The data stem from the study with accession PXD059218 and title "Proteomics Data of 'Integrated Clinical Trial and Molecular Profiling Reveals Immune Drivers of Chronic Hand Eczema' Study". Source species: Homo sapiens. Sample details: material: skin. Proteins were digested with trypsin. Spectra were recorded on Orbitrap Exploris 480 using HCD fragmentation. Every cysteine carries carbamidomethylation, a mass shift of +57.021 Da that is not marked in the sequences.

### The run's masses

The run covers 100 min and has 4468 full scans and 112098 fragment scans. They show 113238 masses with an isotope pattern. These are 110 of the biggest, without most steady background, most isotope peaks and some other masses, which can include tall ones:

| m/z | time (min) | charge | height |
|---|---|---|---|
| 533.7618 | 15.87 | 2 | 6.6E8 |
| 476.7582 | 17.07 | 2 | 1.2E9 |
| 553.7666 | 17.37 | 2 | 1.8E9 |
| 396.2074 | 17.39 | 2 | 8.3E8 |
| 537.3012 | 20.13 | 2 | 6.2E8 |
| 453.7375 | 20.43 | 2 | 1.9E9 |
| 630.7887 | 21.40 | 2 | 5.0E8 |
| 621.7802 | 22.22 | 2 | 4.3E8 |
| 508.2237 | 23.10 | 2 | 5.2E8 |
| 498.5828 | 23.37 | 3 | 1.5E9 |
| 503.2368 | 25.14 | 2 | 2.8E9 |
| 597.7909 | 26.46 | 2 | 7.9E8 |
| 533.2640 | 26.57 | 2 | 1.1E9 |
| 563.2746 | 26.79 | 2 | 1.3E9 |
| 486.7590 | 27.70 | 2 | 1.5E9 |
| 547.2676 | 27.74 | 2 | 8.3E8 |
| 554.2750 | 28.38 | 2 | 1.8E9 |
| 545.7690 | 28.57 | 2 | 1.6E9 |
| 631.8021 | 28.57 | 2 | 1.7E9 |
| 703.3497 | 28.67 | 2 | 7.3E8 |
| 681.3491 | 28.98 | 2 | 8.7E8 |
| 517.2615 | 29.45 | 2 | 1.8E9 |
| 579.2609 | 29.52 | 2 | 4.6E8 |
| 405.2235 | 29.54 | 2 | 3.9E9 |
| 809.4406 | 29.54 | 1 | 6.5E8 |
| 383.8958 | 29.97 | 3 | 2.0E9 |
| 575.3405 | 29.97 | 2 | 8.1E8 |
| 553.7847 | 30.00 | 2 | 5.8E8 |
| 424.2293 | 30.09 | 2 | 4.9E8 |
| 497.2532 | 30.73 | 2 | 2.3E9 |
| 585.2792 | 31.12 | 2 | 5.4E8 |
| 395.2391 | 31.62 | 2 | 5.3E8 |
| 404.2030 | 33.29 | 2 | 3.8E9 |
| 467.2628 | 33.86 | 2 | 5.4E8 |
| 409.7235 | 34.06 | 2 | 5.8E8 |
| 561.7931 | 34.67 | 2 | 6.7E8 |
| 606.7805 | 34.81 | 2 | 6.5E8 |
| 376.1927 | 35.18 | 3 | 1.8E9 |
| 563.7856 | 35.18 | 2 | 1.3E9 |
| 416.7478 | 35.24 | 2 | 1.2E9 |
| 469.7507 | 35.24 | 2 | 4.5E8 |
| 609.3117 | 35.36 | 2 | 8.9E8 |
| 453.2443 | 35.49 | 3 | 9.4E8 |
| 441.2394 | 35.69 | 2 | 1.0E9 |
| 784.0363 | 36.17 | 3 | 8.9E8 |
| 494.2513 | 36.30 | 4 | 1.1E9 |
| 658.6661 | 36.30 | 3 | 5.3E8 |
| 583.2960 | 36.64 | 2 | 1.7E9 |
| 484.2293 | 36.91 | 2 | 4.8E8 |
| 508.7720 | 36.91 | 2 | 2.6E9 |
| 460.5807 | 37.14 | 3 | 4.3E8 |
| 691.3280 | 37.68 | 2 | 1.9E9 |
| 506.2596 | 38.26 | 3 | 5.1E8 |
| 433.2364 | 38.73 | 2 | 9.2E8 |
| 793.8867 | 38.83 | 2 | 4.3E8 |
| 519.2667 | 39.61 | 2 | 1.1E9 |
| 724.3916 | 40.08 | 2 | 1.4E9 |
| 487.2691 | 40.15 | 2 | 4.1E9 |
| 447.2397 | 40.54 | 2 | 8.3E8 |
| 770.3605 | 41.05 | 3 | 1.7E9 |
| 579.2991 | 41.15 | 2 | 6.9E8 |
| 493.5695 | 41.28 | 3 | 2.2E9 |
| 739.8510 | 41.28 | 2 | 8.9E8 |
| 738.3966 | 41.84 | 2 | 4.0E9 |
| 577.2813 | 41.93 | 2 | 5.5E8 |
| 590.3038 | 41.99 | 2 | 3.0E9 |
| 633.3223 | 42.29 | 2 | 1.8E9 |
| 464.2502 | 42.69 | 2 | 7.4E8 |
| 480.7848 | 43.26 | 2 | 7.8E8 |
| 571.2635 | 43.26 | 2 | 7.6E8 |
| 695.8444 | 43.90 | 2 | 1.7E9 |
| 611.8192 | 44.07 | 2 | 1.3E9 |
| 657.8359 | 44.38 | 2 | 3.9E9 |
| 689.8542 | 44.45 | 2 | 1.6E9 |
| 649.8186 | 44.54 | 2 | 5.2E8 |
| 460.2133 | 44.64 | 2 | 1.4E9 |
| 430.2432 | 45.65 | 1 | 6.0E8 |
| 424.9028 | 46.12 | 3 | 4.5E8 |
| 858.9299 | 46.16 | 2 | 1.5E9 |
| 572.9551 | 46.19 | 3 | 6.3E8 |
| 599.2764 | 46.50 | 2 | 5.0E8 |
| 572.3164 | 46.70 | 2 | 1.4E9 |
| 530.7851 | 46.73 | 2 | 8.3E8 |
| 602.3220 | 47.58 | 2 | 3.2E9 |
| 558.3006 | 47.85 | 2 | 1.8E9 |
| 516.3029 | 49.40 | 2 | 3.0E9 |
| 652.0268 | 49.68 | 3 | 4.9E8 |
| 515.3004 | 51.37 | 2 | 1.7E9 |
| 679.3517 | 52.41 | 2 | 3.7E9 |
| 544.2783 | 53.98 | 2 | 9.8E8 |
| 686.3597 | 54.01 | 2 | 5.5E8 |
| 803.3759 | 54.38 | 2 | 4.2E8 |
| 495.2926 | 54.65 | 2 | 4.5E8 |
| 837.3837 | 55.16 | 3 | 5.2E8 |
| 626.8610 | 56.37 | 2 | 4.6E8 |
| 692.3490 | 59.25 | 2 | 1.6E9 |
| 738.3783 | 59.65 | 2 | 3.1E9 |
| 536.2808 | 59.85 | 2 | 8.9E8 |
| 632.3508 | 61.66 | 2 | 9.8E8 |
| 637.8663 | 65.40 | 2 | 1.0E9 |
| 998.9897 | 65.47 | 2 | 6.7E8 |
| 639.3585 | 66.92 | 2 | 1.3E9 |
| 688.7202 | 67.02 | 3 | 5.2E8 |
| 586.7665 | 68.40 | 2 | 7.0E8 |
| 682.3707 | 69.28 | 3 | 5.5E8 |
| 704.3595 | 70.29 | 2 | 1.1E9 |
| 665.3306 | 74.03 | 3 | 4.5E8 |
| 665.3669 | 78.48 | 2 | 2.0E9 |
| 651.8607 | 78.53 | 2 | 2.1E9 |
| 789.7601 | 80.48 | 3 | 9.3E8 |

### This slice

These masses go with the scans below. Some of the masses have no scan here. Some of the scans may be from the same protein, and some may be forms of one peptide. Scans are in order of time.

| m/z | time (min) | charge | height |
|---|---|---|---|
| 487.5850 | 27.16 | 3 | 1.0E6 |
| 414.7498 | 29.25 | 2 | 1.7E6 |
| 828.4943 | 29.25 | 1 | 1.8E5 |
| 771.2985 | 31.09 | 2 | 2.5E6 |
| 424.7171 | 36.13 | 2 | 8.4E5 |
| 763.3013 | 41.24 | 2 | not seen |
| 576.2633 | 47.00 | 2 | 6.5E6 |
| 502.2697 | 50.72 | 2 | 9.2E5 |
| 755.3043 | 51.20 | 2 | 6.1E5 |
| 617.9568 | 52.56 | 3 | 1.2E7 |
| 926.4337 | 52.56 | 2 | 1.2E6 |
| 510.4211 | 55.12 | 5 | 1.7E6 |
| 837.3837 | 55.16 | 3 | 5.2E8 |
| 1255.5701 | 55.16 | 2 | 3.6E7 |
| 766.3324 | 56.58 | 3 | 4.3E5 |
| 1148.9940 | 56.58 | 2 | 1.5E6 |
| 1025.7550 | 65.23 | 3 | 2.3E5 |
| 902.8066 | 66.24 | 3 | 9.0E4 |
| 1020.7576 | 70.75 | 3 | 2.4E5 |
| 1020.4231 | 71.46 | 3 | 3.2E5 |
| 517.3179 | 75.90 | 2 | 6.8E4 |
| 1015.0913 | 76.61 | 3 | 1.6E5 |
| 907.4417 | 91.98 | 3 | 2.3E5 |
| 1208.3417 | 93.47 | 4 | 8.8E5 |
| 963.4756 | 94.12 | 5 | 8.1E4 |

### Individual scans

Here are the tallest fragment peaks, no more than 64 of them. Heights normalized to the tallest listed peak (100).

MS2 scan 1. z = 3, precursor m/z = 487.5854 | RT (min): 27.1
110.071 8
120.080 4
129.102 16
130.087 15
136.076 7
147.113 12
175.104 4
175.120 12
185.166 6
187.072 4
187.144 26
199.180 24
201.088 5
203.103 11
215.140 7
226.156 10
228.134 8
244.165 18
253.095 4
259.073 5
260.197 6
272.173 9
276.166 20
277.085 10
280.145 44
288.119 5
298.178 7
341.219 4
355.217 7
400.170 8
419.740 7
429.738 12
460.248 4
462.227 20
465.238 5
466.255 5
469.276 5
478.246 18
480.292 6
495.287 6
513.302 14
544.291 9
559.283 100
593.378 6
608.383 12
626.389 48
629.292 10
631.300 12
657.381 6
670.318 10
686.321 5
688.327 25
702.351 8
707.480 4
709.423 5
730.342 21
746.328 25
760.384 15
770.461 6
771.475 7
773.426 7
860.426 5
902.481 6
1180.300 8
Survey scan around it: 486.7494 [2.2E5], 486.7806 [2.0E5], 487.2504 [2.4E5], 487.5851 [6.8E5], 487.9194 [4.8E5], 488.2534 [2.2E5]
First choice: KPTVSIM[Oxidation]EPGETR
How sure: confident
Other candidates: none
Marked peaks:
110.071 8 unassigned
120.080 4 unassigned
129.102 16 unassigned
130.087 15 unassigned
136.076 7 unassigned
147.113 12 unassigned
175.104 4 unassigned
175.120 12 y1
185.166 6 unassigned
187.072 4 int GE
187.144 26 unassigned
199.180 24 unassigned
201.088 5 unassigned
203.103 11 unassigned
215.140 7 unassigned
226.156 10 b2
228.134 8 unassigned
244.165 18 unassigned
253.095 4 unassigned
259.073 5 int M[Oxidation]E-H2O
260.197 6 unassigned
272.173 9 unassigned
276.166 20 y2
277.085 10 int M[Oxidation]E
280.145 44 y5++
288.119 5 int GET
298.178 7 int PTV
341.219 4 unassigned
355.217 7 unassigned
400.170 8 unassigned
419.740 7 unassigned
429.738 12 unassigned
460.248 4 unassigned
462.227 20 y4
465.238 5 unassigned
466.255 5 parent-CH4SO+++
469.276 5 unassigned
478.246 18 unassigned
480.292 6 unassigned
495.287 6 b5-H2O
513.302 14 b5
544.291 9 unassigned
559.283 100 y5
593.378 6 unassigned
608.383 12 b6-H2O
626.389 48 b6
629.292 10 unassigned
631.300 12 unassigned
657.381 6 unassigned
670.318 10 y6-H2O
686.321 5 unassigned
688.327 25 y6
702.351 8 unassigned
707.480 4 unassigned
709.423 5 b7-CH4SO
730.342 21 unassigned
746.328 25 unassigned
760.384 15 unassigned
770.461 6 unassigned
771.475 7 unassigned
773.426 7 b7
860.426 5 unassigned
902.481 6 b8
1180.300 8 unassigned

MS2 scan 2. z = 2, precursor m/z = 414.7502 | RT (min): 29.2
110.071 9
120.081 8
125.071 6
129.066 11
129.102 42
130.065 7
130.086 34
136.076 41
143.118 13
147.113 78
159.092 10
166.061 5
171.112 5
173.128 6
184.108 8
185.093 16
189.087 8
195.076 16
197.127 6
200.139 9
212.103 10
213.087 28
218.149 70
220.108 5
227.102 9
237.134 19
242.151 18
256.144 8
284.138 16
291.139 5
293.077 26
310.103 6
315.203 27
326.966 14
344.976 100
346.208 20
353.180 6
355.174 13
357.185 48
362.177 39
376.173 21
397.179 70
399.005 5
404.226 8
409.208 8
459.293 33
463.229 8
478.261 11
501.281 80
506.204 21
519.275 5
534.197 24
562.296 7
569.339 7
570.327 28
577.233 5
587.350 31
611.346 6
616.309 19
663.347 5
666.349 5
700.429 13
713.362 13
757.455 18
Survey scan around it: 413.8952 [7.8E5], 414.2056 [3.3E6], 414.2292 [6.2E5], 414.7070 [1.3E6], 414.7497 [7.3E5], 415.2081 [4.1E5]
First choice: AGLQLGAAK
How sure: confident
Other candidates: none
Marked peaks:
110.071 9 unassigned
120.081 8 unassigned
125.071 6 unassigned
129.066 11 b2
129.102 42 y1-H2O
130.065 7 unassigned
130.086 34 y1-NH3
136.076 41 unassigned
143.118 13 unassigned
147.113 78 y1
159.092 10 unassigned
166.061 5 unassigned
171.112 5 unassigned
173.128 6 unassigned
184.108 8 unassigned
185.093 16 unassigned
189.087 8 unassigned
195.076 16 unassigned
197.127 6 unassigned
200.139 9 y2-H2O
212.103 10 unassigned
213.087 28 unassigned
218.149 70 y2
220.108 5 unassigned
227.102 9 unassigned
237.134 19 unassigned
242.151 18 b3
256.144 8 unassigned
284.138 16 unassigned
291.139 5 unassigned
293.077 26 unassigned
310.103 6 unassigned
315.203 27 unassigned
326.966 14 unassigned
344.976 100 unassigned
346.208 20 y4
353.180 6 b4-NH3
355.174 13 unassigned
357.185 48 unassigned
362.177 39 unassigned
376.173 21 unassigned
397.179 70 unassigned
399.005 5 unassigned
404.226 8 unassigned
409.208 8 unassigned
459.293 33 y5
463.229 8 unassigned
478.261 11 unassigned
501.281 80 unassigned
506.204 21 unassigned
519.275 5 unassigned
534.197 24 unassigned
562.296 7 unassigned
569.339 7 unassigned
570.327 28 y6-NH3
577.233 5 unassigned
587.350 31 y6
611.346 6 b7
616.309 19 unassigned
663.347 5 unassigned
666.349 5 unassigned
700.429 13 y7
713.362 13 unassigned
757.455 18 y8

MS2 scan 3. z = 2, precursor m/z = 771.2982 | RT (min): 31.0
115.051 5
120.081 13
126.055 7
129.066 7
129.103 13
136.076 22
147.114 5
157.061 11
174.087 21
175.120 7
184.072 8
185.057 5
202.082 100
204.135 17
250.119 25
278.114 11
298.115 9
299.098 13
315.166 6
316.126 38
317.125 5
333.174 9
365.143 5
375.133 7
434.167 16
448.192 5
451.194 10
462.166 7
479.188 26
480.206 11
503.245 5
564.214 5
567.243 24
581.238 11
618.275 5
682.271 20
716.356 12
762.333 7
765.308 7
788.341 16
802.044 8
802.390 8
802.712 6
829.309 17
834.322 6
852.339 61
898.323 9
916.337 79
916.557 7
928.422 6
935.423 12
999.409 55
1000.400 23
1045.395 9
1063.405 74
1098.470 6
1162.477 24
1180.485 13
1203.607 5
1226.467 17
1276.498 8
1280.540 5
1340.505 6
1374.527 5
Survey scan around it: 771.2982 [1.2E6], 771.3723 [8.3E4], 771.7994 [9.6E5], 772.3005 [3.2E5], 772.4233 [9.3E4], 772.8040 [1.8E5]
First choice: NSNYFSM[Oxidation]DSM[Oxidation]EGK
How sure: confident
Other candidates: none
Marked peaks:
115.051 5 unassigned
120.081 13 imm. F
126.055 7 unassigned
129.066 7 unassigned
129.103 13 y1-H2O
136.076 22 imm. Y
147.114 5 y1
157.061 11 unassigned
174.087 21 a2
175.120 7 unassigned
184.072 8 b2-H2O
185.057 5 b2-NH3
202.082 100 b2
204.135 17 y2
250.119 25 int NY-CO
278.114 11 int NY
298.115 9 b3-H2O
299.098 13 b3-NH3
315.166 6 y3-H2O
316.126 38 b3
317.125 5 unassigned
333.174 9 y3
365.143 5 int SNY
375.133 7 unassigned
434.167 16 unassigned
448.192 5 unassigned
451.194 10 a4
462.166 7 b4-NH3
479.188 26 b4
480.206 11 y4
503.245 5 y5-CH4SO
564.214 5 unassigned
567.243 24 y5
581.238 11 unassigned
618.275 5 y6-CH4SO
682.271 20 y6
716.356 12 unassigned
762.333 7 unassigned
765.308 7 y7-CH4SO
788.341 16 unassigned
802.044 8 unassigned
802.390 8 unassigned
802.712 6 unassigned
829.309 17 y7
834.322 6 unassigned
852.339 61 y8-CH4SO
898.323 9 y8-H2O
916.337 79 y8
916.557 7 unassigned
928.422 6 unassigned
935.423 12 unassigned
999.409 55 y9-CH4SO
1000.400 23 unassigned
1045.395 9 y9-H2O
1063.405 74 y9
1098.470 6 unassigned
1162.477 24 y10-CH4SO
1180.485 13 unassigned
1203.607 5 unassigned
1226.467 17 y10
1276.498 8 unassigned
1280.540 5 unassigned
1340.505 6 y11
1374.527 5 unassigned

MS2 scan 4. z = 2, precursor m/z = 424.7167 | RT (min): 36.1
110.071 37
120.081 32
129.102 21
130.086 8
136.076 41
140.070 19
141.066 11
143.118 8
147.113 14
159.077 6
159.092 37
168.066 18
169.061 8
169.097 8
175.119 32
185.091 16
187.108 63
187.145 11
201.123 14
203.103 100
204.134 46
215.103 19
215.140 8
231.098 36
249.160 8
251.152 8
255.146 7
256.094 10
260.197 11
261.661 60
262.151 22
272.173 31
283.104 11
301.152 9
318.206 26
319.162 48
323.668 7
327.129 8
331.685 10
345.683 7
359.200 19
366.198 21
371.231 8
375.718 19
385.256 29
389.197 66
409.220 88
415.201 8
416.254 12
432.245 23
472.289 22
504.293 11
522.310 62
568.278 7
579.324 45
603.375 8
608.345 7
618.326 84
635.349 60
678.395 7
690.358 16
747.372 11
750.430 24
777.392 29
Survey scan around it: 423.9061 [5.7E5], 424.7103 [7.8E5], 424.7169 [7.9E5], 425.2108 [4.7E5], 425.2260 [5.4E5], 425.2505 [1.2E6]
First choice: AD[Dehydrated]TGLFSR
How sure: possible
Other candidates: ADT[Dehydrated]GLFSR (unlikely)
Marked peaks for the first candidate:
110.071 37 unassigned
120.081 32 imm. F
129.102 21 unassigned
130.086 8 unassigned
136.076 41 unassigned
140.070 19 unassigned
141.066 11 a2
143.118 8 unassigned
147.113 14 unassigned
159.077 6 unassigned
159.092 37 unassigned
168.066 18 unassigned
169.061 8 b2
169.097 8 unassigned
175.119 32 y1
185.091 16 unassigned
187.108 63 unassigned
187.145 11 unassigned
201.123 14 unassigned
203.103 100 unassigned
204.134 46 unassigned
215.103 19 unassigned
215.140 8 unassigned
231.098 36 unassigned
249.160 8 unassigned
251.152 8 unassigned
255.146 7 unassigned
256.094 10 int D[Dehydrated]TG
260.197 11 unassigned
261.661 60 y4++
262.151 22 y2
272.173 31 unassigned
283.104 11 unassigned
301.152 9 unassigned
318.206 26 unassigned
319.162 48 unassigned
323.668 7 unassigned
327.129 8 b4
331.685 10 y6-H2O++
345.683 7 unassigned
359.200 19 unassigned
366.198 21 unassigned
371.231 8 unassigned
375.718 19 unassigned
385.256 29 unassigned
389.197 66 y7++
409.220 88 y3
415.201 8 unassigned
416.254 12 unassigned
432.245 23 unassigned
472.289 22 unassigned
504.293 11 y4-H2O
522.310 62 y4
568.278 7 unassigned
579.324 45 y5
603.375 8 unassigned
608.345 7 unassigned
618.326 84 unassigned
635.349 60 unassigned
678.395 7 unassigned
690.358 16 unassigned
747.372 11 unassigned
750.430 24 unassigned
777.392 29 y7

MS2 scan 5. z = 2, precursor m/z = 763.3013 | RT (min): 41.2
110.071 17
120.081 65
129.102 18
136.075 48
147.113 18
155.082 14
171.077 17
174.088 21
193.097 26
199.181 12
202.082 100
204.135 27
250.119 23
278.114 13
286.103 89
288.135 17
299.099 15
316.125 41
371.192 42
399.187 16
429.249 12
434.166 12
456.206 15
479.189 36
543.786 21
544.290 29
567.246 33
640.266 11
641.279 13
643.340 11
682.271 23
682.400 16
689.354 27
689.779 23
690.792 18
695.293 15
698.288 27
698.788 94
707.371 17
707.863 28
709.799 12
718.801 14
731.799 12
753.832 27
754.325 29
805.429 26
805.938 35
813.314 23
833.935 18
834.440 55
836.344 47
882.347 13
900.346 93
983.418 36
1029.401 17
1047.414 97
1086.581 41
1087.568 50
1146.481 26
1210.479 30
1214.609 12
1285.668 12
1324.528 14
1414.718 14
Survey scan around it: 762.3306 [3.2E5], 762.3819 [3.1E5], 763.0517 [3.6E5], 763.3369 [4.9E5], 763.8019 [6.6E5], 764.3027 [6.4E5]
Against scan 3, the neutral mass is about 15.99 Da lighter. Recurring here: scan 3's b2, b3, b4, y1, y2, y5 and y6. Moved by the same mass: that scan's y7 to 813.314, y8 to 900.346, y9 to 1047.414, y10 to 1210.479, y11 to 1324.528.
First choice: NSNYFSMDSM[Oxidation]EGK
How sure: confident
Other candidates: none
Marked peaks:
110.071 17 unassigned
120.081 65 imm. F
129.102 18 y1-H2O
136.075 48 imm. Y
147.113 18 y1
155.082 14 unassigned
171.077 17 unassigned
174.088 21 a2
193.097 26 unassigned
199.181 12 unassigned
202.082 100 b2
204.135 27 y2
250.119 23 unassigned
278.114 13 unassigned
286.103 89 unassigned
288.135 17 unassigned
299.099 15 b3-NH3
316.125 41 b3
371.192 42 unassigned
399.187 16 unassigned
429.249 12 unassigned
434.166 12 unassigned
456.206 15 unassigned
479.189 36 b4
543.786 21 unassigned
544.290 29 unassigned
567.246 33 y5
640.266 11 unassigned
641.279 13 unassigned
643.340 11 unassigned
682.271 23 y6
682.400 16 unassigned
689.354 27 unassigned
689.779 23 unassigned
690.792 18 unassigned
695.293 15 unassigned
698.288 27 unassigned
698.788 94 unassigned
707.371 17 unassigned
707.863 28 unassigned
709.799 12 unassigned
718.801 14 unassigned
731.799 12 unassigned
753.832 27 unassigned
754.325 29 unassigned
805.429 26 unassigned
805.938 35 unassigned
813.314 23 y7
833.935 18 unassigned
834.440 55 unassigned
836.344 47 y8-CH4SO
882.347 13 unassigned
900.346 93 y8
983.418 36 y9-CH4SO
1029.401 17 y9-H2O
1047.414 97 y9
1086.581 41 unassigned
1087.568 50 unassigned
1146.481 26 y10-CH4SO
1210.479 30 y10
1214.609 12 unassigned
1285.668 12 unassigned
1324.528 14 y11
1414.718 14 unassigned

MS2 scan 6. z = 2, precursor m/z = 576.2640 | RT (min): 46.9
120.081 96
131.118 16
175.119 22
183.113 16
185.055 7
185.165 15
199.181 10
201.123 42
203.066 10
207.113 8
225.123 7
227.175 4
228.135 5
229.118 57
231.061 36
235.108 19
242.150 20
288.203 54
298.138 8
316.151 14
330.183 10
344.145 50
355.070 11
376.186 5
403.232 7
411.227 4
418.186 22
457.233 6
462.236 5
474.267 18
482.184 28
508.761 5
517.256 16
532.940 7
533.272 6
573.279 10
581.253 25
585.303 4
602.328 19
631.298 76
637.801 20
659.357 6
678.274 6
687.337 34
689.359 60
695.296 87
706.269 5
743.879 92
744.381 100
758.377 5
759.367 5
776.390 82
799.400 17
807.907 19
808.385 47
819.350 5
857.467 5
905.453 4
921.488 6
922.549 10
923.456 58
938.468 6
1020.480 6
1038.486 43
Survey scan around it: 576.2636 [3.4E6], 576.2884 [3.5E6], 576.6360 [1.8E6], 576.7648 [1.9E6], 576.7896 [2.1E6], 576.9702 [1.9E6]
First choice: DDLLNVCM[Oxidation]R
How sure: confident
Other candidates: none
Marked peaks:
120.081 96 unassigned
131.118 16 unassigned
175.119 22 y1
183.113 16 unassigned
185.055 7 unassigned
185.165 15 unassigned
199.181 10 unassigned
201.123 42 unassigned
203.066 10 a2
207.113 8 unassigned
225.123 7 unassigned
227.175 4 unassigned
228.135 5 unassigned
229.118 57 unassigned
231.061 36 b2
235.108 19 unassigned
242.150 20 unassigned
288.203 54 unassigned
298.138 8 unassigned
316.151 14 a3
330.183 10 unassigned
344.145 50 b3
355.070 11 unassigned
376.186 5 unassigned
403.232 7 unassigned
411.227 4 unassigned
418.186 22 y3-CH4SO
457.233 6 b4
462.236 5 unassigned
474.267 18 unassigned
482.184 28 y3
508.761 5 unassigned
517.256 16 y4-CH4SO
532.940 7 unassigned
533.272 6 unassigned
573.279 10 unassigned
581.253 25 y4
585.303 4 unassigned
602.328 19 unassigned
631.298 76 y5-CH4SO
637.801 20 unassigned
659.357 6 unassigned
678.274 6 y5-NH3
687.337 34 unassigned
689.359 60 unassigned
695.296 87 y5
706.269 5 unassigned
743.879 92 unassigned
744.381 100 y6-CH4SO
758.377 5 unassigned
759.367 5 unassigned
776.390 82 unassigned
799.400 17 unassigned
807.907 19 unassigned
808.385 47 y6
819.350 5 unassigned
857.467 5 y7-CH4SO
905.453 4 unassigned
921.488 6 unassigned
922.549 10 unassigned
923.456 58 unassigned
938.468 6 unassigned
1020.480 6 unassigned
1038.486 43 unassigned

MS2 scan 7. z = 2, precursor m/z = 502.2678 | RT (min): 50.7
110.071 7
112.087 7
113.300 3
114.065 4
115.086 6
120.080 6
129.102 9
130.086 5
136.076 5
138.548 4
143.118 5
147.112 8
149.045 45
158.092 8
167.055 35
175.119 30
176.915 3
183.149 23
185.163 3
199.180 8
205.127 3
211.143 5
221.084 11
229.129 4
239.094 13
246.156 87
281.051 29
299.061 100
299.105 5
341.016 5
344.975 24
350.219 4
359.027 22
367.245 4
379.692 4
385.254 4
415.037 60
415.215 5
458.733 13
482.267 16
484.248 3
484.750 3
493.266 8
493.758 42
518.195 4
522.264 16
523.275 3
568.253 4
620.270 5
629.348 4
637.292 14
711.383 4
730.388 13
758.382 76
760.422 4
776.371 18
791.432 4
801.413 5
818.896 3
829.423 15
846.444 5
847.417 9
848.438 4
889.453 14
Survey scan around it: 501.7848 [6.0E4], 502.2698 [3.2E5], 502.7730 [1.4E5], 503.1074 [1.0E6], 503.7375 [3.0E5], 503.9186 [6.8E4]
First choice: PIRDFEAR
How sure: confident
Other candidates: none
Marked peaks:
110.071 7 unassigned
112.087 7 imm. R-NH3
113.300 3 unassigned
114.065 4 unassigned
115.086 6 unassigned
120.080 6 imm. F
129.102 9 unassigned
130.086 5 unassigned
136.076 5 unassigned
138.548 4 unassigned
143.118 5 unassigned
147.112 8 unassigned
149.045 45 unassigned
158.092 8 y1-NH3
167.055 35 unassigned
175.119 30 y1
176.915 3 unassigned
183.149 23 a2
185.163 3 unassigned
199.180 8 unassigned
205.127 3 unassigned
211.143 5 b2
221.084 11 unassigned
229.129 4 y2-NH3
239.094 13 unassigned
246.156 87 y2
281.051 29 unassigned
299.061 100 unassigned
299.105 5 unassigned
341.016 5 unassigned
344.975 24 unassigned
350.219 4 b3-NH3
359.027 22 unassigned
367.245 4 b3
379.692 4 b6++
385.254 4 unassigned
415.037 60 unassigned
415.215 5 b7++
458.733 13 unassigned
482.267 16 b4
484.248 3 unassigned
484.750 3 unassigned
493.266 8 parent-H2O++
493.758 42 parent-NH3++
518.195 4 unassigned
522.264 16 y4
523.275 3 unassigned
568.253 4 unassigned
620.270 5 y5-NH3
629.348 4 b5
637.292 14 y5
711.383 4 unassigned
730.388 13 a6
758.382 76 b6
760.422 4 unassigned
776.371 18 y6-NH3
791.432 4 unassigned
801.413 5 unassigned
818.896 3 unassigned
829.423 15 b7
846.444 5 unassigned
847.417 9 unassigned
848.438 4 unassigned
889.453 14 y7-NH3

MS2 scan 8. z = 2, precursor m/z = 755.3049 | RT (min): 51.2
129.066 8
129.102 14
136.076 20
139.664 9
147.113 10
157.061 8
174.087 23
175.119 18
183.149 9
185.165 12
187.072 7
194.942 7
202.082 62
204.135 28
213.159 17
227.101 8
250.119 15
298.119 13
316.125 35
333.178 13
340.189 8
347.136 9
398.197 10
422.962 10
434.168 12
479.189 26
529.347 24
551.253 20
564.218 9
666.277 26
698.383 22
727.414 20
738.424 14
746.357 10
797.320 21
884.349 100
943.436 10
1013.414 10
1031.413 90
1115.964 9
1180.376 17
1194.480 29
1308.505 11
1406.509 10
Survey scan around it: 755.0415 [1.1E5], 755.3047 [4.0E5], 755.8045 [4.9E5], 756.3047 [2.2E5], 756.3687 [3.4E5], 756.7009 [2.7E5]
Against scan 5, the neutral mass is about 15.99 Da lighter. Recurring here: scan 5's b2, b3, b4, y1 and y2. Shifted by that mass: that scan's y5 to 551.253, y6 to 666.277, y7 to 797.320, y8 to 884.349, y9 to 1031.413.
First choice: NSNYFSMDSMEGK
How sure: confident
Other candidates: none
Marked peaks:
129.066 8 unassigned
129.102 14 y1-H2O
136.076 20 imm. Y
139.664 9 unassigned
147.113 10 y1
157.061 8 unassigned
174.087 23 a2
175.119 18 unassigned
183.149 9 unassigned
185.165 12 unassigned
187.072 7 int EG
194.942 7 unassigned
202.082 62 b2
204.135 28 y2
213.159 17 unassigned
227.101 8 unassigned
250.119 15 unassigned
298.119 13 b3-H2O
316.125 35 b3
333.178 13 y3
340.189 8 unassigned
347.136 9 unassigned
398.197 10 unassigned
422.962 10 unassigned
434.168 12 y8-NH3++
479.189 26 b4
529.347 24 unassigned
551.253 20 y5
564.218 9 unassigned
666.277 26 y6
698.383 22 unassigned
727.414 20 unassigned
738.424 14 unassigned
746.357 10 unassigned
797.320 21 y7
884.349 100 y8
943.436 10 unassigned
1013.414 10 y9-H2O
1031.413 90 y9
1115.964 9 unassigned
1180.376 17 unassigned
1194.480 29 y10
1308.505 11 unassigned
1406.509 10 unassigned

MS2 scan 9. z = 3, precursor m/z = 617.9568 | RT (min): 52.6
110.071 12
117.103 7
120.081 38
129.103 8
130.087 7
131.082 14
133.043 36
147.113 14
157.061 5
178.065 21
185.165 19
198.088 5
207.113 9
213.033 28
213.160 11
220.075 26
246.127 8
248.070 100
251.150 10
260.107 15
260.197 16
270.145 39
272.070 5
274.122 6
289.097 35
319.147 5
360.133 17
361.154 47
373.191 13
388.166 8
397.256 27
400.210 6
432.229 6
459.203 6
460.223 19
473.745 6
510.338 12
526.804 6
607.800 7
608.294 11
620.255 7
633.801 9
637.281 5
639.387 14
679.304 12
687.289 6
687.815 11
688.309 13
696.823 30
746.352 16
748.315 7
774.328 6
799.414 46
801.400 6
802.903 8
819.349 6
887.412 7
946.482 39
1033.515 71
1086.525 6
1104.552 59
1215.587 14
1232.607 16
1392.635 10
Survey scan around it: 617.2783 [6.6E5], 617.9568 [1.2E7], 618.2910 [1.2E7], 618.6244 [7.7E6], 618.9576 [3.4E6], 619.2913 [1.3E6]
First choice: SCLVCQASFCELHLK
How sure: confident
Other candidates: none
Marked peaks:
110.071 12 imm. H
117.103 7 unassigned
120.081 38 imm. F
129.103 8 y1-H2O
130.087 7 y1-NH3
131.082 14 unassigned
133.043 36 imm. C(cam)
147.113 14 y1
157.061 5 unassigned
178.065 21 unassigned
185.165 19 int LV-CO
198.088 5 unassigned
207.113 9 unassigned
213.033 28 unassigned
213.160 11 int LV
220.075 26 a2
246.127 8 int CL-CO
248.070 100 b2
251.150 10 int LH
260.107 15 int VC
260.197 16 y2
270.145 39 unassigned
272.070 5 unassigned
274.122 6 int CL
289.097 35 int CQ
319.147 5 unassigned
360.133 17 int CQA
361.154 47 b3
373.191 13 int CLV
388.166 8 int VCQ
397.256 27 y3
400.210 6 y6++
432.229 6 a4
459.203 6 int VCQA
460.223 19 b4
473.745 6 y7++
510.338 12 y4
526.804 6 unassigned
607.800 7 y10-H2O++
608.294 11 y10-NH3++
620.255 7 b5
633.801 9 unassigned
637.281 5 unassigned
639.387 14 y5
679.304 12 unassigned
687.289 6 unassigned
687.815 11 y11-H2O++
688.309 13 y11-NH3++
696.823 30 y11++
746.352 16 y12++
748.315 7 b6
774.328 6 unassigned
799.414 46 y6
801.400 6 unassigned
802.903 8 y13++
819.349 6 b7
887.412 7 unassigned
946.482 39 y7
1033.515 71 y8
1086.525 6 unassigned
1104.552 59 y9
1215.587 14 y10-NH3
1232.607 16 y10
1392.635 10 y11

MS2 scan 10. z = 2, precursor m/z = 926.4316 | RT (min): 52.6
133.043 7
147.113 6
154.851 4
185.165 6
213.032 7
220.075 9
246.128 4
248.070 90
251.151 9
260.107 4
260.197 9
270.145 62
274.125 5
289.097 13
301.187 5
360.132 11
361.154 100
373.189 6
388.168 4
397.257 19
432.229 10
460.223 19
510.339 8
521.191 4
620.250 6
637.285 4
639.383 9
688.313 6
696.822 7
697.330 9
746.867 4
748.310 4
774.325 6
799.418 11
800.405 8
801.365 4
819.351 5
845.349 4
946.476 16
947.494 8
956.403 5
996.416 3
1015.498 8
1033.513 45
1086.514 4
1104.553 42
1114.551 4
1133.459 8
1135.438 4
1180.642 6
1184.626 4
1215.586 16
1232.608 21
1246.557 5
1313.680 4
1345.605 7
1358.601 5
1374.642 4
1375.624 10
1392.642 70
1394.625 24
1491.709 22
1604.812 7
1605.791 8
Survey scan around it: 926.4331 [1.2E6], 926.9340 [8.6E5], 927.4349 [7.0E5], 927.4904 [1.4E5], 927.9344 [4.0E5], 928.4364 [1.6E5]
Same neutral mass as scan 9, in a different charge state and at about the same time. Recurring here: that scan's y5, y6, y7, y8, y9, y10, y11 and y11++.
First choice: SCLVCQASFCELHLK
How sure: confident
Other candidates: none
Marked peaks:
133.043 7 imm. C(cam)
147.113 6 y1
154.851 4 unassigned
185.165 6 unassigned
213.032 7 unassigned
220.075 9 a2
246.128 4 int CL-CO
248.070 90 b2
251.151 9 int LH
260.107 4 int VC
260.197 9 y2
270.145 62 unassigned
274.125 5 int CL
289.097 13 int CQ
301.187 5 unassigned
360.132 11 int CQA
361.154 100 b3
373.189 6 int CLV
388.168 4 int VCQ
397.257 19 y3
432.229 10 a4
460.223 19 b4
510.339 8 y4
521.191 4 unassigned
620.250 6 b5
637.285 4 unassigned
639.383 9 y5
688.313 6 y11-NH3++
696.822 7 y11++
697.330 9 unassigned
746.867 4 unassigned
748.310 4 b6
774.325 6 unassigned
799.418 11 y6
800.405 8 unassigned
801.365 4 unassigned
819.351 5 b7
845.349 4 unassigned
946.476 16 y7
947.494 8 unassigned
956.403 5 unassigned
996.416 3 unassigned
1015.498 8 y8-H2O
1033.513 45 y8
1086.514 4 unassigned
1104.553 42 y9
1114.551 4 unassigned
1133.459 8 unassigned
1135.438 4 unassigned
1180.642 6 unassigned
1184.626 4 unassigned
1215.586 16 y10-NH3
1232.608 21 y10
1246.557 5 unassigned
1313.680 4 unassigned
1345.605 7 unassigned
1358.601 5 unassigned
1374.642 4 y11-H2O
1375.624 10 y11-NH3
1392.642 70 y11
1394.625 24 unassigned
1491.709 22 y12
1604.812 7 y13
1605.791 8 unassigned

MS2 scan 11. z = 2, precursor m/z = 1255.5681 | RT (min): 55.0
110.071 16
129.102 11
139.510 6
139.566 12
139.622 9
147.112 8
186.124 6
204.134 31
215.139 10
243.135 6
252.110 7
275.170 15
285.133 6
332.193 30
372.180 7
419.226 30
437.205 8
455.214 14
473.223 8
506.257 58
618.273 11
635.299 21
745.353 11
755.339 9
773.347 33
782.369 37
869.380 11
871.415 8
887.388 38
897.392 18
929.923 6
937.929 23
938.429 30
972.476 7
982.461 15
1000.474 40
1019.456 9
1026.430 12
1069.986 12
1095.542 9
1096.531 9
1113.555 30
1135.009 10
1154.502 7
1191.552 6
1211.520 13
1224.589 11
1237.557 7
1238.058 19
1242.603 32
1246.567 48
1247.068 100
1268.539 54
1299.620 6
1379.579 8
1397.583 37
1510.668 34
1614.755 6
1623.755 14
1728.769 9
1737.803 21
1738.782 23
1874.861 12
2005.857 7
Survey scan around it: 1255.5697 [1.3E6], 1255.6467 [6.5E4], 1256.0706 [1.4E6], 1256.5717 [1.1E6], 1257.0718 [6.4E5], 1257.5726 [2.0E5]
First choice: EIETYHNLLEGGQEDFESSGAGK
How sure: confident
Other candidates: none
Marked peaks:
110.071 16 imm. H
129.102 11 y1-H2O
139.510 6 unassigned
139.566 12 unassigned
139.622 9 unassigned
147.112 8 y1
186.124 6 y2-H2O
204.134 31 y2
215.139 10 a2
243.135 6 b2
252.110 7 int HN
275.170 15 y3
285.133 6 unassigned
332.193 30 y4
372.180 7 b3
419.226 30 y5
437.205 8 unassigned
455.214 14 b4-H2O
473.223 8 b4
506.257 58 y6
618.273 11 b5-H2O
635.299 21 y7
745.353 11 a6
755.339 9 b6-H2O
773.347 33 b6
782.369 37 y8
869.380 11 b7-H2O
871.415 8 unassigned
887.388 38 b7
897.392 18 y9
929.923 6 unassigned
937.929 23 y18++
938.429 30 b16++
972.476 7 a8
982.461 15 b8-H2O
1000.474 40 b8
1019.456 9 y19++
1026.430 12 y10
1069.986 12 y20++
1095.542 9 b9-H2O
1096.531 9 b9-NH3
1113.555 30 b9
1135.009 10 unassigned
1154.502 7 y11
1191.552 6 unassigned
1211.520 13 y12
1224.589 11 b10-H2O
1237.557 7 unassigned
1238.058 19 unassigned
1242.603 32 b10
1246.567 48 parent-H2O++
1247.068 100 parent-NH3++
1268.539 54 y13
1299.620 6 b11
1379.579 8 y14-H2O
1397.583 37 y14
1510.668 34 y15
1614.755 6 unassigned
1623.755 14 y16
1728.769 9 b15
1737.803 21 y17
1738.782 23 unassigned
1874.861 12 y18
2005.857 7 unassigned

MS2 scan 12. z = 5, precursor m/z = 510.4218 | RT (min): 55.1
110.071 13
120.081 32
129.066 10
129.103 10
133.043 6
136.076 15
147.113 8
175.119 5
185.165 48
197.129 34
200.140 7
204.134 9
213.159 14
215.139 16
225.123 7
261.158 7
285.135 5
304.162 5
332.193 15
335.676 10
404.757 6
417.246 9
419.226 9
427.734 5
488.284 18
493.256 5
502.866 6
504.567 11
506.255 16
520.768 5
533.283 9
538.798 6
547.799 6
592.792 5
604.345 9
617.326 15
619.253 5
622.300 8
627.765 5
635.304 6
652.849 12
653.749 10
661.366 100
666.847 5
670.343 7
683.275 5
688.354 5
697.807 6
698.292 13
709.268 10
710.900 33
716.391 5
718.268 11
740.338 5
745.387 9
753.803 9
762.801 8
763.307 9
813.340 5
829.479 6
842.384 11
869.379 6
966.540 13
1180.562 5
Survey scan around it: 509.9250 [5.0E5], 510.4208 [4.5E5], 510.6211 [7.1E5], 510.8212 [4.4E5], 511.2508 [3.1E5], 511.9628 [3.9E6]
First choice: EIETYHNLLEGGQEDFESSGAGK plus a calcium ion in place of two protons (+37.947 Da), site not determined
How sure: possible
Other candidates: none
Marked peaks:
110.071 13 imm. H
120.081 32 imm. F
129.066 10 unassigned
129.103 10 y1-H2O
133.043 6 unassigned
136.076 15 imm. Y
147.113 8 y1
175.119 5 unassigned
185.165 48 unassigned
197.129 34 unassigned
200.140 7 unassigned
204.134 9 y2
213.159 14 unassigned
215.139 16 a2
225.123 7 b2-H2O
261.158 7 unassigned
285.135 5 unassigned
304.162 5 unassigned
332.193 15 y4
335.676 10 unassigned
404.757 6 unassigned
417.246 9 unassigned
419.226 9 y5
427.734 5 unassigned
488.284 18 unassigned
493.256 5 unassigned
502.866 6 unassigned
504.567 11 unassigned
506.255 16 y6
520.768 5 unassigned
533.283 9 unassigned
538.798 6 unassigned
547.799 6 unassigned
592.792 5 unassigned
604.345 9 unassigned
617.326 15 unassigned
619.253 5 unassigned
622.300 8 unassigned
627.765 5 unassigned
635.304 6 y7
652.849 12 unassigned
653.749 10 unassigned
661.366 100 unassigned
666.847 5 unassigned
670.343 7 unassigned
683.275 5 unassigned
688.354 5 unassigned
697.807 6 b12++
698.292 13 unassigned
709.268 10 y14-H2O++
710.900 33 unassigned
716.391 5 unassigned
718.268 11 y14++
740.338 5 unassigned
745.387 9 unassigned
753.803 9 unassigned
762.801 8 unassigned
763.307 9 unassigned
813.340 5 unassigned
829.479 6 unassigned
842.384 11 unassigned
869.379 6 b7-H2O
966.540 13 unassigned
1180.562 5 unassigned

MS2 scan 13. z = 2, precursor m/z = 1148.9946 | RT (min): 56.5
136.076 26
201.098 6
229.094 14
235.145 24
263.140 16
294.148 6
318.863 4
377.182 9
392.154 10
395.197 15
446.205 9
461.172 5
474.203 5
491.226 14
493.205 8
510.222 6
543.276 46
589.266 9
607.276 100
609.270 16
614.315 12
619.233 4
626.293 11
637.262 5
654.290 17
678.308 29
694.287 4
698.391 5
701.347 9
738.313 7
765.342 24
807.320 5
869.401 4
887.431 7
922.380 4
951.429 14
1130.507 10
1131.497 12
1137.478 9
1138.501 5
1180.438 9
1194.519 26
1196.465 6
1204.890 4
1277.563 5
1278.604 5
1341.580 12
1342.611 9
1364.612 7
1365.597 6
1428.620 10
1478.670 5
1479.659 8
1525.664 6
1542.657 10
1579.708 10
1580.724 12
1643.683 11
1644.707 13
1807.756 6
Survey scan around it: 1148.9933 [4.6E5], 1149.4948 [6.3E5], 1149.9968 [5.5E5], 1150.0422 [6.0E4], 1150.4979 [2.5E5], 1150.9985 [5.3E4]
First choice: YVNNYTNSFGGEWSAPDTM[Oxidation]K
How sure: confident
Other candidates: none
Marked peaks:
136.076 26 imm. Y
201.098 6 int NN-CO
229.094 14 int NN
235.145 24 a2
263.140 16 b2
294.148 6 y2
318.863 4 unassigned
377.182 9 b3
392.154 10 int NNY
395.197 15 y3
446.205 9 unassigned
461.172 5 int PDTM[Oxidation]
474.203 5 b4-NH3
491.226 14 b4
493.205 8 int NNYT
510.222 6 y4
543.276 46 y5-CH4SO
589.266 9 y5-H2O
607.276 100 y5
609.270 16 unassigned
614.315 12 y6-CH4SO
619.233 4 unassigned
626.293 11 a5
637.262 5 b5-NH3
654.290 17 b5
678.308 29 y6
694.287 4 unassigned
698.391 5 unassigned
701.347 9 y7-CH4SO
738.313 7 b6-NH3
765.342 24 y7
807.320 5 unassigned
869.401 4 unassigned
887.431 7 y8-CH4SO
922.380 4 unassigned
951.429 14 y8
1130.507 10 y11-CH4SO
1131.497 12 unassigned
1137.478 9 y10
1138.501 5 unassigned
1180.438 9 unassigned
1194.519 26 y11
1196.465 6 unassigned
1204.890 4 unassigned
1277.563 5 unassigned
1278.604 5 unassigned
1341.580 12 y12
1342.611 9 unassigned
1364.612 7 y13-CH4SO
1365.597 6 unassigned
1428.620 10 y13
1478.670 5 unassigned
1479.659 8 unassigned
1525.664 6 unassigned
1542.657 10 y14
1579.708 10 y15-CH4SO
1580.724 12 y15-CH4SO isotope
1643.683 11 y15
1644.707 13 unassigned
1807.756 6 unassigned

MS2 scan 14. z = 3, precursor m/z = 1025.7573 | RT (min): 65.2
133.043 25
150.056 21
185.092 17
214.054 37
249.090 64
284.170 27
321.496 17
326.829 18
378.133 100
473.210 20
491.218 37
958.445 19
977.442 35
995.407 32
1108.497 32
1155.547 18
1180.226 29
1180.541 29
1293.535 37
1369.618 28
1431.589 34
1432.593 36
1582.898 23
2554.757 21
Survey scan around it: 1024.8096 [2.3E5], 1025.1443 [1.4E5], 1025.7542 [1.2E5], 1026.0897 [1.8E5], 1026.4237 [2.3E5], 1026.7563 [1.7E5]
First choice: TM[Oxidation]ELFCQTDQTCICYLCM[Oxidation]FQEHK
How sure: probable
Other candidates: none
Marked peaks:
133.043 25 imm. C(cam)
150.056 21 unassigned
185.092 17 b2-CH4SO
214.054 37 unassigned
249.090 64 b2
284.170 27 y2
321.496 17 unassigned
326.829 18 unassigned
378.133 100 b3
473.210 20 b4-H2O
491.218 37 b4
958.445 19 unassigned
977.442 35 unassigned
995.407 32 y7
1108.497 32 y8
1155.547 18 unassigned
1180.226 29 unassigned
1180.541 29 unassigned
1293.535 37 unassigned
1369.618 28 unassigned
1431.589 34 y10
1432.593 36 y10 isotope
1582.898 23 unassigned
2554.757 21 unassigned

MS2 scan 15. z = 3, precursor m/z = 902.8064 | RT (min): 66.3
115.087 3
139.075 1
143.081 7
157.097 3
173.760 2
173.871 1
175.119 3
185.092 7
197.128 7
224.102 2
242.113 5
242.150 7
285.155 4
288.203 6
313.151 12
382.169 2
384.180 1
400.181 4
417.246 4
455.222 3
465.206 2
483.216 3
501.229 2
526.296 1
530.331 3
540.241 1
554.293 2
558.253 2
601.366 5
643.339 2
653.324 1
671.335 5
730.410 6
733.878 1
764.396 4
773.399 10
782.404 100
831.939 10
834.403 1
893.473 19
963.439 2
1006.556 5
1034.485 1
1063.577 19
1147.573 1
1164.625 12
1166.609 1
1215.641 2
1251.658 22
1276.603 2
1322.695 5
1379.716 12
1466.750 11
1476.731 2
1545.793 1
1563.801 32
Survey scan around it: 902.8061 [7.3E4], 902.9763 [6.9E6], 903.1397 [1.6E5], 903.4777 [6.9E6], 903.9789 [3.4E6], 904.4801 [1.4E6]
First choice: SPAGSPELRKPSGSPDLWKLSPDQR via the M+1 peak
How sure: unlikely
Other candidates: none
Marked peaks:
115.087 3 unassigned
139.075 1 unassigned
143.081 7 unassigned
157.097 3 a2
173.760 2 unassigned
173.871 1 unassigned
175.119 3 y1
185.092 7 b2
197.128 7 unassigned
224.102 2 int GSP-H2O
242.113 5 int GSP
242.150 7 unassigned
285.155 4 a4
288.203 6 unassigned
313.151 12 b4
382.169 2 b5-H2O
384.180 1 unassigned
400.181 4 b5
417.246 4 unassigned
455.222 3 unassigned
465.206 2 unassigned
483.216 3 unassigned
501.229 2 unassigned
526.296 1 unassigned
530.331 3 unassigned
540.241 1 unassigned
554.293 2 unassigned
558.253 2 unassigned
601.366 5 unassigned
643.339 2 unassigned
653.324 1 unassigned
671.335 5 unassigned
730.410 6 unassigned
733.878 1 unassigned
764.396 4 unassigned
773.399 10 b16-H2O++
782.404 100 b16++
831.939 10 unassigned
834.403 1 unassigned
893.473 19 unassigned
963.439 2 unassigned
1006.556 5 unassigned
1034.485 1 unassigned
1063.577 19 unassigned
1147.573 1 unassigned
1164.625 12 unassigned
1166.609 1 unassigned
1215.641 2 unassigned
1251.658 22 unassigned
1276.603 2 unassigned
1322.695 5 unassigned
1379.716 12 unassigned
1466.750 11 unassigned
1476.731 2 unassigned
1545.793 1 b16-H2O
1563.801 32 b16

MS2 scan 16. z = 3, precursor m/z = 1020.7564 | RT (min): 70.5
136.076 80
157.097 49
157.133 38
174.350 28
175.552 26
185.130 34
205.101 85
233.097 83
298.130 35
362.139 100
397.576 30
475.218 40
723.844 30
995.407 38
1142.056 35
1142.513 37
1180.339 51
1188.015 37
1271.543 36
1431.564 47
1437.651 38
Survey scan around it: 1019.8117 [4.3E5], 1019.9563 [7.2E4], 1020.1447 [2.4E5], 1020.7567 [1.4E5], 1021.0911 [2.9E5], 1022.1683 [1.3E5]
First choice: TMELFCQTDQTCICYLCM[Oxidation]FQEHK via the M+1 peak
How sure: probable
Other candidates: none
Marked peaks:
136.076 80 imm. Y
157.097 49 unassigned
157.133 38 unassigned
174.350 28 unassigned
175.552 26 unassigned
185.130 34 unassigned
205.101 85 a2
233.097 83 b2
298.130 35 unassigned
362.139 100 b3
397.576 30 unassigned
475.218 40 b4
723.844 30 unassigned
995.407 38 y7
1142.056 35 unassigned
1142.513 37 unassigned
1180.339 51 unassigned
1188.015 37 unassigned
1271.543 36 y9
1431.564 47 y10
1437.651 38 unassigned

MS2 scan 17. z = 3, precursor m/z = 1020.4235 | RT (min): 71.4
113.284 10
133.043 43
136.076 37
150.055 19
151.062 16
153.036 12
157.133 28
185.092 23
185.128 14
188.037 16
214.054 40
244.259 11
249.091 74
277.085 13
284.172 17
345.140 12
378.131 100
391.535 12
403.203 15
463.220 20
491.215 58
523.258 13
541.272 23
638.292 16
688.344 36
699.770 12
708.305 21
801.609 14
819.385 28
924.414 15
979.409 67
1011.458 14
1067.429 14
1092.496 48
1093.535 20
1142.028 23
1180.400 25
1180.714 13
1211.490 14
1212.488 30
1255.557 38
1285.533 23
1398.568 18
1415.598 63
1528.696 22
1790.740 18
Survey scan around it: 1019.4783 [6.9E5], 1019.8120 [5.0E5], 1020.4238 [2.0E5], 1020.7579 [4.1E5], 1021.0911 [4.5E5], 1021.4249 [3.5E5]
Relative to scan 14, the neutral mass is about 16.00 Da lighter. Recurring here: scan 14's b2, b3, b4 and y2. Shifted by that mass: that scan's y7 to 979.409, y8 to 1092.496, y10 to 1415.598.
First choice: TM[Oxidation]ELFCQTDQTCICYLCMFQEHK
How sure: confident
Other candidates: none
Marked peaks:
113.284 10 unassigned
133.043 43 imm. C(cam)
136.076 37 imm. Y
150.055 19 unassigned
151.062 16 unassigned
153.036 12 unassigned
157.133 28 unassigned
185.092 23 b2-CH4SO
185.128 14 unassigned
188.037 16 unassigned
214.054 40 unassigned
244.259 11 unassigned
249.091 74 b2
277.085 13 int M[Oxidation]E
284.172 17 y2
345.140 12 int QTD
378.131 100 b3
391.535 12 unassigned
403.203 15 unassigned
463.220 20 a4
491.215 58 b4
523.258 13 y4-H2O
541.272 23 y4
638.292 16 b5
688.344 36 y5
699.770 12 unassigned
708.305 21 y10++
801.609 14 unassigned
819.385 28 y6
924.414 15 unassigned
979.409 67 y7
1011.458 14 unassigned
1067.429 14 y16++
1092.496 48 y8
1093.535 20 unassigned
1142.028 23 unassigned
1180.400 25 unassigned
1180.714 13 unassigned
1211.490 14 y18++
1212.488 30 unassigned
1255.557 38 y9
1285.533 23 unassigned
1398.568 18 y10-NH3
1415.598 63 y10
1528.696 22 y11
1790.740 18 unassigned

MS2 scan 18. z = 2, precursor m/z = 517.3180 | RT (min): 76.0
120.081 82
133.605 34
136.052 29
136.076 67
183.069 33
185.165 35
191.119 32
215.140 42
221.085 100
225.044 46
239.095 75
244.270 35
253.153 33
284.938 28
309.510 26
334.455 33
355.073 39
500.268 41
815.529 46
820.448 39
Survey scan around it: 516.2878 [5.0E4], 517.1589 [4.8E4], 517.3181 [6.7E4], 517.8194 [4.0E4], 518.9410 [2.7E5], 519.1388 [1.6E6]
First choice: AFLLESLLK
How sure: possible
Other candidates: none
Marked peaks:
120.081 82 imm. F
133.605 34 unassigned
136.052 29 unassigned
136.076 67 unassigned
183.069 33 unassigned
185.165 35 unassigned
191.119 32 a2
215.140 42 unassigned
221.085 100 unassigned
225.044 46 unassigned
239.095 75 unassigned
244.270 35 unassigned
253.153 33 unassigned
284.938 28 unassigned
309.510 26 unassigned
334.455 33 unassigned
355.073 39 unassigned
500.268 41 unassigned
815.529 46 y7
820.448 39 unassigned

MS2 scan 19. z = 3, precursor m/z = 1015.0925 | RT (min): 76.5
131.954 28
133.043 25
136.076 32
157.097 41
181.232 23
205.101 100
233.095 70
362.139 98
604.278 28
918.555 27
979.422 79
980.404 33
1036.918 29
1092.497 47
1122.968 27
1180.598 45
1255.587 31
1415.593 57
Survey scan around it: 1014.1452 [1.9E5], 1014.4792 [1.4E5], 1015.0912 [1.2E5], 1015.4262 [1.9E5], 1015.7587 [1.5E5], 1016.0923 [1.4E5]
Compared with scan 17, the neutral mass is about 15.99 Da lighter. The peaks in common include scan 17's y7, y8 and y10. Moved by the same mass: scan 17's b2 to 233.095, b3 to 362.139.
First choice: TMELFCQTDQTCICYLCMFQEHK
How sure: possible
Other candidates: none
Marked peaks:
131.954 28 unassigned
133.043 25 imm. C(cam)
136.076 32 imm. Y
157.097 41 unassigned
181.232 23 unassigned
205.101 100 a2
233.095 70 b2
362.139 98 b3
604.278 28 b5-H2O
918.555 27 unassigned
979.422 79 y7
980.404 33 unassigned
1036.918 29 unassigned
1092.497 47 y8
1122.968 27 y17-NH3++
1180.598 45 unassigned
1255.587 31 unassigned
1415.593 57 y10

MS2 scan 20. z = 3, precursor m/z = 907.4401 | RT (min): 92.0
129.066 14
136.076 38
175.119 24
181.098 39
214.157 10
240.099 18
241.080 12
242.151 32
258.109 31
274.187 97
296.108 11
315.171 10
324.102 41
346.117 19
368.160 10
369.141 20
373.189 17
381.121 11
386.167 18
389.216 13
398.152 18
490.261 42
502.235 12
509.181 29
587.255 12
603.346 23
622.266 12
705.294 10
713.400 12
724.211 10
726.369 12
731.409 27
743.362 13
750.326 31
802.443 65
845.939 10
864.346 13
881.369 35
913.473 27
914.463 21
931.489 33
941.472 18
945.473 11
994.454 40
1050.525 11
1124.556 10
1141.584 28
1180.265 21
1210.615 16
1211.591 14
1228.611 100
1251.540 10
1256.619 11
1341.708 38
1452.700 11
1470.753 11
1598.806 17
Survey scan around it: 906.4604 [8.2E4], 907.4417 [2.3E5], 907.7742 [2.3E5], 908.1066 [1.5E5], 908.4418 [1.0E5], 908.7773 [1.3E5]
First choice: YCGQLQMIQEQISN[Ammonia-loss]LEAQITDVR
How sure: likely
Other candidates: none
Marked peaks:
129.066 14 unassigned
136.076 38 imm. Y
175.119 24 y1
181.098 39 unassigned
214.157 10 int QL-CO
240.099 18 int QE-H2O
241.080 12 unassigned
242.151 32 int QL
258.109 31 int QE
274.187 97 y2
296.108 11 a2
315.171 10 unassigned
324.102 41 b2
346.117 19 int CGQ
368.160 10 unassigned
369.141 20 unassigned
373.189 17 int LQM
381.121 11 b3
386.167 18 int QEQ
389.216 13 y3
398.152 18 unassigned
490.261 42 y4
502.235 12 int MIQE
509.181 29 b4
587.255 12 unassigned
603.346 23 y5
622.266 12 b5
705.294 10 unassigned
713.400 12 y6-H2O
724.211 10 unassigned
726.369 12 y13-H2O++
731.409 27 y6
743.362 13 unassigned
750.326 31 b6
802.443 65 y7
845.939 10 unassigned
864.346 13 b7-NH3
881.369 35 b7
913.473 27 y8-H2O
914.463 21 y8-NH3
931.489 33 y8
941.472 18 unassigned
945.473 11 unassigned
994.454 40 b8
1050.525 11 unassigned
1124.556 10 y10-NH3
1141.584 28 y10
1180.265 21 unassigned
1210.615 16 y11-H2O
1211.591 14 y11-NH3
1228.611 100 y11
1251.540 10 b10
1256.619 11 unassigned
1341.708 38 y12
1452.700 11 unassigned
1470.753 11 unassigned
1598.806 17 y14

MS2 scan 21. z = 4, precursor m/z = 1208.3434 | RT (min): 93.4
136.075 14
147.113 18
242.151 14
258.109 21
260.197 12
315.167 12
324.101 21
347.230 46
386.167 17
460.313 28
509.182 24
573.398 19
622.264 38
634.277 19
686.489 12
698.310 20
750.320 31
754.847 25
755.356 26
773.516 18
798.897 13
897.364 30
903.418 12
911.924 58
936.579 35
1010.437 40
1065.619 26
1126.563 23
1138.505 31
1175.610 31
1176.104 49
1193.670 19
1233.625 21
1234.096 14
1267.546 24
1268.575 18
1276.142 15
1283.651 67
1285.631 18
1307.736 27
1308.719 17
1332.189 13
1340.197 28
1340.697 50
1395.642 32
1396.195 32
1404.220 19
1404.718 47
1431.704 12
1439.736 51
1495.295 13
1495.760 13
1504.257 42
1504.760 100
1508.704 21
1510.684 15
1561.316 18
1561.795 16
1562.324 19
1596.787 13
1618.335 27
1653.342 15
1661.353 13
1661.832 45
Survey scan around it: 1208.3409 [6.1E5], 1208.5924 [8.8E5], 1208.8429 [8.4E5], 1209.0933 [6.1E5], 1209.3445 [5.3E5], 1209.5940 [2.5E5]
First choice: YCGQLQM[Oxidation]IQEQISNLEAQITDVRQEIECQNQEYSLLLSIK via the M+1 peak
How sure: probable
Other candidates: none
Marked peaks:
136.075 14 imm. Y
147.113 18 y1
242.151 14 int QL
258.109 21 int QE
260.197 12 y2
315.167 12 int ISN
324.101 21 b2
347.230 46 y3
386.167 17 int QEQ
460.313 28 y4
509.182 24 b4
573.398 19 y5
622.264 38 b5
634.277 19 unassigned
686.489 12 y6
698.310 20 unassigned
750.320 31 b6
754.847 25 unassigned
755.356 26 unassigned
773.516 18 y7
798.897 13 unassigned
897.364 30 b7
903.418 12 unassigned
911.924 58 unassigned
936.579 35 y8
1010.437 40 b8
1065.619 26 y9
1126.563 23 unassigned
1138.505 31 b9
1175.610 31 y19++
1176.104 49 y19++ isotope
1193.670 19 y10
1233.625 21 unassigned
1234.096 14 unassigned
1267.546 24 b10
1268.575 18 unassigned
1276.142 15 unassigned
1283.651 67 y21++
1285.631 18 unassigned
1307.736 27 y11
1308.719 17 unassigned
1332.189 13 unassigned
1340.197 28 y22++
1340.697 50 y22++ isotope
1395.642 32 unassigned
1396.195 32 unassigned
1404.220 19 y23++
1404.718 47 y23++ isotope
1431.704 12 unassigned
1439.736 51 y24++
1495.295 13 unassigned
1495.760 13 y25-NH3++
1504.257 42 y25++
1504.760 100 y25++ isotope
1508.704 21 b12
1510.684 15 unassigned
1561.316 18 unassigned
1561.795 16 unassigned
1562.324 19 unassigned
1596.787 13 unassigned
1618.335 27 unassigned
1653.342 15 unassigned
1661.353 13 y28++
1661.832 45 unassigned

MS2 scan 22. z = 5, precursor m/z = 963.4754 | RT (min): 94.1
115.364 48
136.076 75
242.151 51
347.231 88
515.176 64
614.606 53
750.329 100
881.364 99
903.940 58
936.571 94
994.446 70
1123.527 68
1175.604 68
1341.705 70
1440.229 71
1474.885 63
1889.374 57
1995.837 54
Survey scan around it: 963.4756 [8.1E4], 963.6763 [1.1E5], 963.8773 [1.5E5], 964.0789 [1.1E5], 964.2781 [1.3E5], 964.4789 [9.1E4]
First choice: YCGQLQMIQEQISNLEAQITDVRQEIECQNQEYSLLLSIK
How sure: possible
Other candidates: none
Marked peaks:
115.364 48 unassigned
136.076 75 imm. Y
242.151 51 int QL
347.231 88 y3
515.176 64 unassigned
614.606 53 unassigned
750.329 100 b6
881.364 99 b7
903.940 58 unassigned
936.571 94 y8
994.446 70 b8
1123.527 68 unassigned
1175.604 68 y19++
1341.705 70 unassigned
1440.229 71 unassigned
1474.885 63 unassigned
1889.374 57 unassigned
1995.837 54 unassigned

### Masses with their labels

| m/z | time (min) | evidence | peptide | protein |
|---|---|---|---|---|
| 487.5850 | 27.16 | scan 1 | KPTVSIM[Oxidation]EPGETR | TRIM29 |
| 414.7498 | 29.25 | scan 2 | AGLQLGAAK | TRIM29 |
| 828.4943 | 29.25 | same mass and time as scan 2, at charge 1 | AGLQLGAAK | TRIM29 |
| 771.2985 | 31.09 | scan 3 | NSNYFSM[Oxidation]DSM[Oxidation]EGK | TRIM29 |
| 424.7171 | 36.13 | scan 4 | AD[Dehydrated]TGLFSR (site uncertain) | TRIM29 |
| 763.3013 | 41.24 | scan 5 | NSNYFSMDSM[Oxidation]EGK | TRIM29 |
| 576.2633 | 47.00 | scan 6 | DDLLNVCM[Oxidation]R | TRIM29 |
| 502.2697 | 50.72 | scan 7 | PIRDFEAR | TRIM29 |
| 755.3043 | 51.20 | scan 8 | NSNYFSMDSMEGK | TRIM29 |
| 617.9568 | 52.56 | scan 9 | SCLVCQASFCELHLK | TRIM29 |
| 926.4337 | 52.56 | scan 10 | SCLVCQASFCELHLK | TRIM29 |
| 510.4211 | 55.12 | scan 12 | EIETYHNLLEGGQEDFESSGAGK with a calcium ion in place of two protons (+37.947 Da); the site is not settled (only a guess) | KRT9 (or a close relative), if the peptide is right |
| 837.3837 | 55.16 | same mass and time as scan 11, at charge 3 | EIETYHNLLEGGQEDFESSGAGK | KRT9 (or a close relative) |
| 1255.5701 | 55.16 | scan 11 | EIETYHNLLEGGQEDFESSGAGK | KRT9 (or a close relative) |
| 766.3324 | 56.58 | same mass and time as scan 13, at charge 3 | YVNNYTNSFGGEWSAPDTM[Oxidation]K | TRIM29 |
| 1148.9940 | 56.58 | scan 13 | YVNNYTNSFGGEWSAPDTM[Oxidation]K | TRIM29 |
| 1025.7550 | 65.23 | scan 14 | TM[Oxidation]ELFCQTDQTCICYLCM[Oxidation]FQEHK | TRIM29 |
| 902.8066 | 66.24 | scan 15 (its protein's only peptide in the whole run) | SPAGSPELRKPSGSPDLWKLSPDQR via the M+1 peak (only a guess) | CHAMP1, if the peptide is right (rests on one peptide) |
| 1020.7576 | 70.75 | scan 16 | TMELFCQTDQTCICYLCM[Oxidation]FQEHK via the M+1 peak | TRIM29 |
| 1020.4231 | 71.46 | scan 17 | TM[Oxidation]ELFCQTDQTCICYLCMFQEHK | TRIM29 |
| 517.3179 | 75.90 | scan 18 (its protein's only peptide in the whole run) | AFLLESLLK (uncertain) | CHAMP1, if the peptide is right (rests on one peptide) |
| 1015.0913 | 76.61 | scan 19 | TMELFCQTDQTCICYLCMFQEHK (uncertain) | TRIM29, if the peptide is right |
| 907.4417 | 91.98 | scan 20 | YCGQLQMIQEQISN[Ammonia-loss]LEAQITDVR (uncertain) | KRT9 (or a close relative), if the peptide is right |
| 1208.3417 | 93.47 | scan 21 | YCGQLQM[Oxidation]IQEQISNLEAQITDVRQEIECQNQEYSLLLSIK via the M+1 peak | KRT9 (or a close relative) |
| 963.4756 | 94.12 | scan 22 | YCGQLQMIQEQISNLEAQITDVRQEIECQNQEYSLLLSIK (uncertain) | KRT9 (or a close relative), if the peptide is right |

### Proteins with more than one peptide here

- Scans 1, 2, 3, 4, 5, 6, 7, 8, 9, 10, 13, 14, 16 and 17: 9 peptides of Tripartite motif-containing protein 29 (TRIM29, Q14134). These scans cover residues 90-102, 107-115, 137-149, 156-163, 186-200, 216-223, 231-253, 414-422 and 450-469 of its 588 residues. Scan 19 may belong here too.
- Scans 11 and 21: 2 peptides of Keratin, type I cytoskeletal 9 (KRT9, P35527). These scans cover residues 405-444 and 450-472 of its 623 residues. Scans 12, 20 and 22 may belong here too.